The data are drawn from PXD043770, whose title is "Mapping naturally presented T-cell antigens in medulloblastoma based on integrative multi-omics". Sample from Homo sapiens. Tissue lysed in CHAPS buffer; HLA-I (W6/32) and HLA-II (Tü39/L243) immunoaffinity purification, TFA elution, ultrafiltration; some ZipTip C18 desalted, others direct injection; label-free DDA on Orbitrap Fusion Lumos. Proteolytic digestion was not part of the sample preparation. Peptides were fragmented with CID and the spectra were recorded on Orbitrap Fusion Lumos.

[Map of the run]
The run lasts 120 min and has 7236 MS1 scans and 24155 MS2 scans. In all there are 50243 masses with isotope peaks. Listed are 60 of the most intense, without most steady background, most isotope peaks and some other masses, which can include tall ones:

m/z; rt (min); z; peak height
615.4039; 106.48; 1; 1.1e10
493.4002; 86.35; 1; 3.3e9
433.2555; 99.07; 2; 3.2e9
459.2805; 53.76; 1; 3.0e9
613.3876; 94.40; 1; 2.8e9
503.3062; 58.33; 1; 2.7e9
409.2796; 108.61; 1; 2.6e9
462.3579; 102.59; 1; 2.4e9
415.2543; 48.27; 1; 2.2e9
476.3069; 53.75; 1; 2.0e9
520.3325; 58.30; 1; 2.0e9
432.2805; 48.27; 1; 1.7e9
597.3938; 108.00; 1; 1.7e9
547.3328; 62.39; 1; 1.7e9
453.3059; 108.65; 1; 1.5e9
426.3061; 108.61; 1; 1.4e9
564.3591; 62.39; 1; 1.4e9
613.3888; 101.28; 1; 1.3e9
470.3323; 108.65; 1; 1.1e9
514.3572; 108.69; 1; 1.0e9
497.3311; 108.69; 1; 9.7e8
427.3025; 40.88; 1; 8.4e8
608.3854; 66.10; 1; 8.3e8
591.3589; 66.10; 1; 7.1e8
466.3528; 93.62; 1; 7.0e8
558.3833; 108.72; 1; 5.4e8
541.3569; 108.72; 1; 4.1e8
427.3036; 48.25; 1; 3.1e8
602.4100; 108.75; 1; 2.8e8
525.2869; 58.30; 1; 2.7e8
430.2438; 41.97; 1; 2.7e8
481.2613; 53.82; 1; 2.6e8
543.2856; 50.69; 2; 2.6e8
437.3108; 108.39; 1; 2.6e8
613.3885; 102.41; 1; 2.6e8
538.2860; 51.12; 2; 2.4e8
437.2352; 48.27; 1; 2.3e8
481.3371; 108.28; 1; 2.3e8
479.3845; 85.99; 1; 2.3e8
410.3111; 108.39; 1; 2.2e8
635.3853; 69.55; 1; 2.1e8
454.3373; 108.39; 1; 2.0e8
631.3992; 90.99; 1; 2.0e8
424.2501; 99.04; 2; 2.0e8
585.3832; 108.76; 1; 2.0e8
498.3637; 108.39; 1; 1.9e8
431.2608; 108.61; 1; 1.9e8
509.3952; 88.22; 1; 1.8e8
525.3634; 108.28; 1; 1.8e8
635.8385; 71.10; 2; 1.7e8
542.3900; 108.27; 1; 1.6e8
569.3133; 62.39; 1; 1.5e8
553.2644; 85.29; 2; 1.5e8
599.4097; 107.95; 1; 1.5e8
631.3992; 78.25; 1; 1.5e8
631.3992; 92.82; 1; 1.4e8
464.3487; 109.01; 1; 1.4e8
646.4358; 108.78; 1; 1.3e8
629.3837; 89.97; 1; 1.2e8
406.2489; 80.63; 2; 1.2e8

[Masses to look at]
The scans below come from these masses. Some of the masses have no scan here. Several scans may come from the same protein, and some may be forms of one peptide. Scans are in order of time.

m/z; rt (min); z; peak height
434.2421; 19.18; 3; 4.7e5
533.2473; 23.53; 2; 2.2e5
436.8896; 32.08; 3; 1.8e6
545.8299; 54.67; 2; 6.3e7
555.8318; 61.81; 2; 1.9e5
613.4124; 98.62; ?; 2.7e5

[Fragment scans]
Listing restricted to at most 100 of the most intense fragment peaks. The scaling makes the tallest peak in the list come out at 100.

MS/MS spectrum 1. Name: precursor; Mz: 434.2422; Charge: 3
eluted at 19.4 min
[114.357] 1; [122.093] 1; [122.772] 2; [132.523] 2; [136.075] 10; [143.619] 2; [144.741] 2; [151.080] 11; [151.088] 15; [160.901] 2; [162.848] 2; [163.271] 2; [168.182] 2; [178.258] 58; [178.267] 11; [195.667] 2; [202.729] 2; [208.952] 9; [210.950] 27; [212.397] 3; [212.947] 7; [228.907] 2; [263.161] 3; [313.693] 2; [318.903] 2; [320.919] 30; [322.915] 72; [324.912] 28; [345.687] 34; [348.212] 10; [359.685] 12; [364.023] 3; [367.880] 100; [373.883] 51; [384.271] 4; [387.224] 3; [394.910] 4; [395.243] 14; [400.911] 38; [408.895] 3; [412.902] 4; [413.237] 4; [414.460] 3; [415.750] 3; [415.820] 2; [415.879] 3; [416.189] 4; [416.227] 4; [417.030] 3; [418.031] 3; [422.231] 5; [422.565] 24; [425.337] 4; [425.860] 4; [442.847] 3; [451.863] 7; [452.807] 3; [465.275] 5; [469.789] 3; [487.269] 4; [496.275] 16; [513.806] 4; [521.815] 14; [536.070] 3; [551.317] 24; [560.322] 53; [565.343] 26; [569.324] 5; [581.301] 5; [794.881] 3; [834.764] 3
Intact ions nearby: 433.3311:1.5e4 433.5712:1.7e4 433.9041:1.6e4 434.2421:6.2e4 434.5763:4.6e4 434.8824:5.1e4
Putative peptide: EELRAHVRKY
Reliability: very high
Other candidates: -
Explained peaks:
136.075,Y immonium
348.212,y(8)+++
359.685,b(6)-H2O++
384.271,internal VRK
387.224,y(6)++
465.275,y(7)++
487.269,b(8)-H2O++
496.275,b(8)++
521.815,y(8)++
551.317,b(9)-H2O++
560.322,b(9)++
565.343,y(4)+
581.301,b(5)-H2O+

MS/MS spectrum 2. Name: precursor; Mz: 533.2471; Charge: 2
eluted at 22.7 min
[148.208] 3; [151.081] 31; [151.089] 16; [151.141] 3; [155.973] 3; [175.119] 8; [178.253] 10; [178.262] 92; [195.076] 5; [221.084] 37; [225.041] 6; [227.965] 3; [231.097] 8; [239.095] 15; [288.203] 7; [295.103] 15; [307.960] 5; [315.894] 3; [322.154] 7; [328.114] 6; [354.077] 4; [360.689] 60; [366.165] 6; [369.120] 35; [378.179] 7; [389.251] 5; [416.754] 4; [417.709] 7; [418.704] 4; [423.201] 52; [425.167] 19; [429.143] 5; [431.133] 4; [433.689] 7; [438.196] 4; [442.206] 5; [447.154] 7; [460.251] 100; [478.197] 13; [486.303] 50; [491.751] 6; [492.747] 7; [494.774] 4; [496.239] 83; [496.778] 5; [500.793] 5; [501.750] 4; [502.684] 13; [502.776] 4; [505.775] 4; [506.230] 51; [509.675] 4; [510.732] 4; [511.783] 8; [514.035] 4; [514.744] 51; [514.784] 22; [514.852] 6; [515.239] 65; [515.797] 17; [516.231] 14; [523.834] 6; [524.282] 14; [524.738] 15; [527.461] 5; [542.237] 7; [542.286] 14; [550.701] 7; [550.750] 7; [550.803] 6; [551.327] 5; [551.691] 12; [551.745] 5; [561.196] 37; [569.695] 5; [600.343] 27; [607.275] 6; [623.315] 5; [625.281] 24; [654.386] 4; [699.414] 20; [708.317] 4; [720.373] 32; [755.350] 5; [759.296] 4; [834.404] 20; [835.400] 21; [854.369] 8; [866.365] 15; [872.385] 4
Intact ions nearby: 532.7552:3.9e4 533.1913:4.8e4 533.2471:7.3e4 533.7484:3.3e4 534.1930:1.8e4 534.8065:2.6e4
Putative peptide: ETDPVTTM[Oxidation]R
Reliability: very high
Other candidates: -
Explained peaks:
175.119,y(1)+
231.097,b(2)+
322.154,y(2)+
328.114,b(3)-H2O+
360.689,y(6)++
423.201,y(3)+
425.167,b(4)-H2O+
460.251,y(4)-CH4SO+
524.738,precursor-NH3++
623.315,y(5)+
625.281,b(6)-H2O+
720.373,y(6)+
835.400,y(7)+

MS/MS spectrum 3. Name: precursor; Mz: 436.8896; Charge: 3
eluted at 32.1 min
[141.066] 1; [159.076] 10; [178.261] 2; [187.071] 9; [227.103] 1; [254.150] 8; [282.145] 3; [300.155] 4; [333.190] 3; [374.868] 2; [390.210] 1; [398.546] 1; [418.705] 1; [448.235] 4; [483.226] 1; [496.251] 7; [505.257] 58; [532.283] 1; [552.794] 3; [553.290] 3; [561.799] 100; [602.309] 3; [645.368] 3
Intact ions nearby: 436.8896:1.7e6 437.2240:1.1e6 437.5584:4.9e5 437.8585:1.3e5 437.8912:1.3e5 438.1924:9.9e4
Putative peptide: DAINTEFKNTR
Reliability: very high
Other candidates: -
Explained peaks:
159.076,a(2)+
187.071,b(2)+
282.145,b(3)-H2O+
300.155,b(3)+
333.190,y(5)++
374.868,y(9)+++
390.210,y(3)+
398.546,y(10)+++
448.235,y(7)++
496.251,y(8)-H2O++
505.257,y(8)++
552.794,y(9)-H2O++
553.290,y(9)-NH3++
561.799,y(9)++

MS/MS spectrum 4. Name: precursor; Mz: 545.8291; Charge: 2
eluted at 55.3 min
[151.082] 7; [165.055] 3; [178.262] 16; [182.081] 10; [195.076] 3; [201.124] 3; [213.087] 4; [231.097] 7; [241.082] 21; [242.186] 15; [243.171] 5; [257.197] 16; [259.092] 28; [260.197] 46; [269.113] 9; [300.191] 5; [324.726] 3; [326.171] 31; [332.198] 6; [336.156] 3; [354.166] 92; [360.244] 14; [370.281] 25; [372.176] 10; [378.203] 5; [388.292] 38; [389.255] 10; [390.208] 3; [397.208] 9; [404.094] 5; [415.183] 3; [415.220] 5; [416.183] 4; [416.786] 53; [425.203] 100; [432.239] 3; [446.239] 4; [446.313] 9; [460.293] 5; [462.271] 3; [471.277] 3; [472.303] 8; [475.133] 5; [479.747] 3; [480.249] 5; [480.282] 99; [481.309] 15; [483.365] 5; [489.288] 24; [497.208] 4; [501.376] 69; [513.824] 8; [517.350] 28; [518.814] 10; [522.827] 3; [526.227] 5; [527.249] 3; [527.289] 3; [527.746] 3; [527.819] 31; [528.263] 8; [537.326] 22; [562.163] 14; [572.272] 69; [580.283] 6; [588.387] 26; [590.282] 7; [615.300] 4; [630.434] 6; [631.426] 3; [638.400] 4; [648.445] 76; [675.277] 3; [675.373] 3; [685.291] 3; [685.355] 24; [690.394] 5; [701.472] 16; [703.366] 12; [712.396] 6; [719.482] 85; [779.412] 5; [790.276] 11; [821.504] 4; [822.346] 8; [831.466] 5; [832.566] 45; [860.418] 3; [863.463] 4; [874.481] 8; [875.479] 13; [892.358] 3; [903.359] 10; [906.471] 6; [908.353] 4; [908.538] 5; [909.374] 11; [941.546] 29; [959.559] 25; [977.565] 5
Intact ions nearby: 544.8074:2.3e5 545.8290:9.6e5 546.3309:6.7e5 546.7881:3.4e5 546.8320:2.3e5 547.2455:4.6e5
Putative peptide: EEIAFLKKL
Reliability: very high
Other candidates: -
Explained peaks:
231.097,a(2)+
241.082,b(2)-H2O+
242.186,y(2)-H2O+
243.171,y(2)-NH3+
257.197,internal KK
259.092,b(2)+
260.197,y(2)+
324.726,y(5)++
332.198,internal IAF
354.166,b(3)-H2O+
360.244,y(6)++
370.281,y(3)-H2O+
372.176,b(3)+
388.292,y(3)+
389.255,internal FLK
416.786,y(7)++
425.203,b(4)-H2O+
460.293,internal AFLK
471.277,b(8)-H2O++
472.303,y(8)-H2O++
480.282,b(8)++
481.309,y(8)++
483.365,y(4)-H2O+
501.376,y(4)+
517.350,internal FLKK
572.272,b(5)-H2O+
590.282,b(5)+
648.445,y(5)+
675.373,a(6)+
685.355,b(6)-H2O+
703.366,b(6)+
719.482,y(6)+
831.466,b(7)+
832.566,y(7)+
941.546,b(8)-H2O+
959.559,b(8)+

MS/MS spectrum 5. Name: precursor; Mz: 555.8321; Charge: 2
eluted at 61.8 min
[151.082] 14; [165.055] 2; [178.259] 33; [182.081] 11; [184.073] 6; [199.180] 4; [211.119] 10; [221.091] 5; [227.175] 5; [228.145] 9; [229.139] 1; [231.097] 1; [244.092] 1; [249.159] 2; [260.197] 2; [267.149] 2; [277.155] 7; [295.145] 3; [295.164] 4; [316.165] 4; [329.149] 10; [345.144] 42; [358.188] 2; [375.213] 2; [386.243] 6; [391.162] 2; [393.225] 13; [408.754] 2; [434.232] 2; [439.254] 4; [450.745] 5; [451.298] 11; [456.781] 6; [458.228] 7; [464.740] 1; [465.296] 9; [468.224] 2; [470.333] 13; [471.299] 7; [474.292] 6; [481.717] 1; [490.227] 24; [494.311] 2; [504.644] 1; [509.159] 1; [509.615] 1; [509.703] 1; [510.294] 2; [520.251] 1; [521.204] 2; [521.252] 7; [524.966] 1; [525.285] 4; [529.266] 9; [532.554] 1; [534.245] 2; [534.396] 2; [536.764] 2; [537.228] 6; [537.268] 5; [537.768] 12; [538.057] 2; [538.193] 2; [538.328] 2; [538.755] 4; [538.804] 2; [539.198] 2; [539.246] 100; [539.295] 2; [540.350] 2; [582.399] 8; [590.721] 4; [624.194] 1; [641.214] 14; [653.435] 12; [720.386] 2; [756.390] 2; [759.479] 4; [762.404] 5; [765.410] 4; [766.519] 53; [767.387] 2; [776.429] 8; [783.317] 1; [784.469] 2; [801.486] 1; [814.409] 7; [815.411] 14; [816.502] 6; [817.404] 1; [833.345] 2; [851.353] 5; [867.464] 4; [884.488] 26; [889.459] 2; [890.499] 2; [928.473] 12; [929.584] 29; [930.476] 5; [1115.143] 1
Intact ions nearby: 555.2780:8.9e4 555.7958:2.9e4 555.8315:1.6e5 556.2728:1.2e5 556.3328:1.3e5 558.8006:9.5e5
Putative peptide: ILKNLALYY
Reliability: very high
Other candidates: -
Explained peaks:
182.081,y(1)+
199.180,a(2)+
227.175,b(2)+
345.144,y(2)+
434.232,y(7)-NH3++
451.298,b(4)-H2O+
456.781,b(8)-NH3++
458.228,y(3)+
465.296,b(8)++
529.266,y(4)+
582.399,b(5)+
653.435,b(6)+
756.390,y(6)+
766.519,b(7)+
867.464,y(7)-NH3+
884.488,y(7)+
929.584,b(8)+

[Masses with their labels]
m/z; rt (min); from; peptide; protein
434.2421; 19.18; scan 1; EELRAHVRKY; NCKAP1
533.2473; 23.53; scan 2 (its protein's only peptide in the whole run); ETDPVTTM[Oxidation]R; HAGH (rests on one peptide)
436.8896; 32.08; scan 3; DAINTEFKNTR; VIM
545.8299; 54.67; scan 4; EEIAFLKKL; VIM
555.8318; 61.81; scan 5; ILKNLALYY; NCKAP1
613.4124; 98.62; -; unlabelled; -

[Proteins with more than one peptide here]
- Scans 1 and 5: 2 peptides of Nck-associated protein 1 (NCKAP1, Q9Y2A7). These scans cover residues 86-94 and 413-422 of its 1128 residues.
- Scans 3 and 4: 2 peptides of Vimentin (VIM, P08670). These scans cover residues 90-100 and 229-237 of its 466 residues.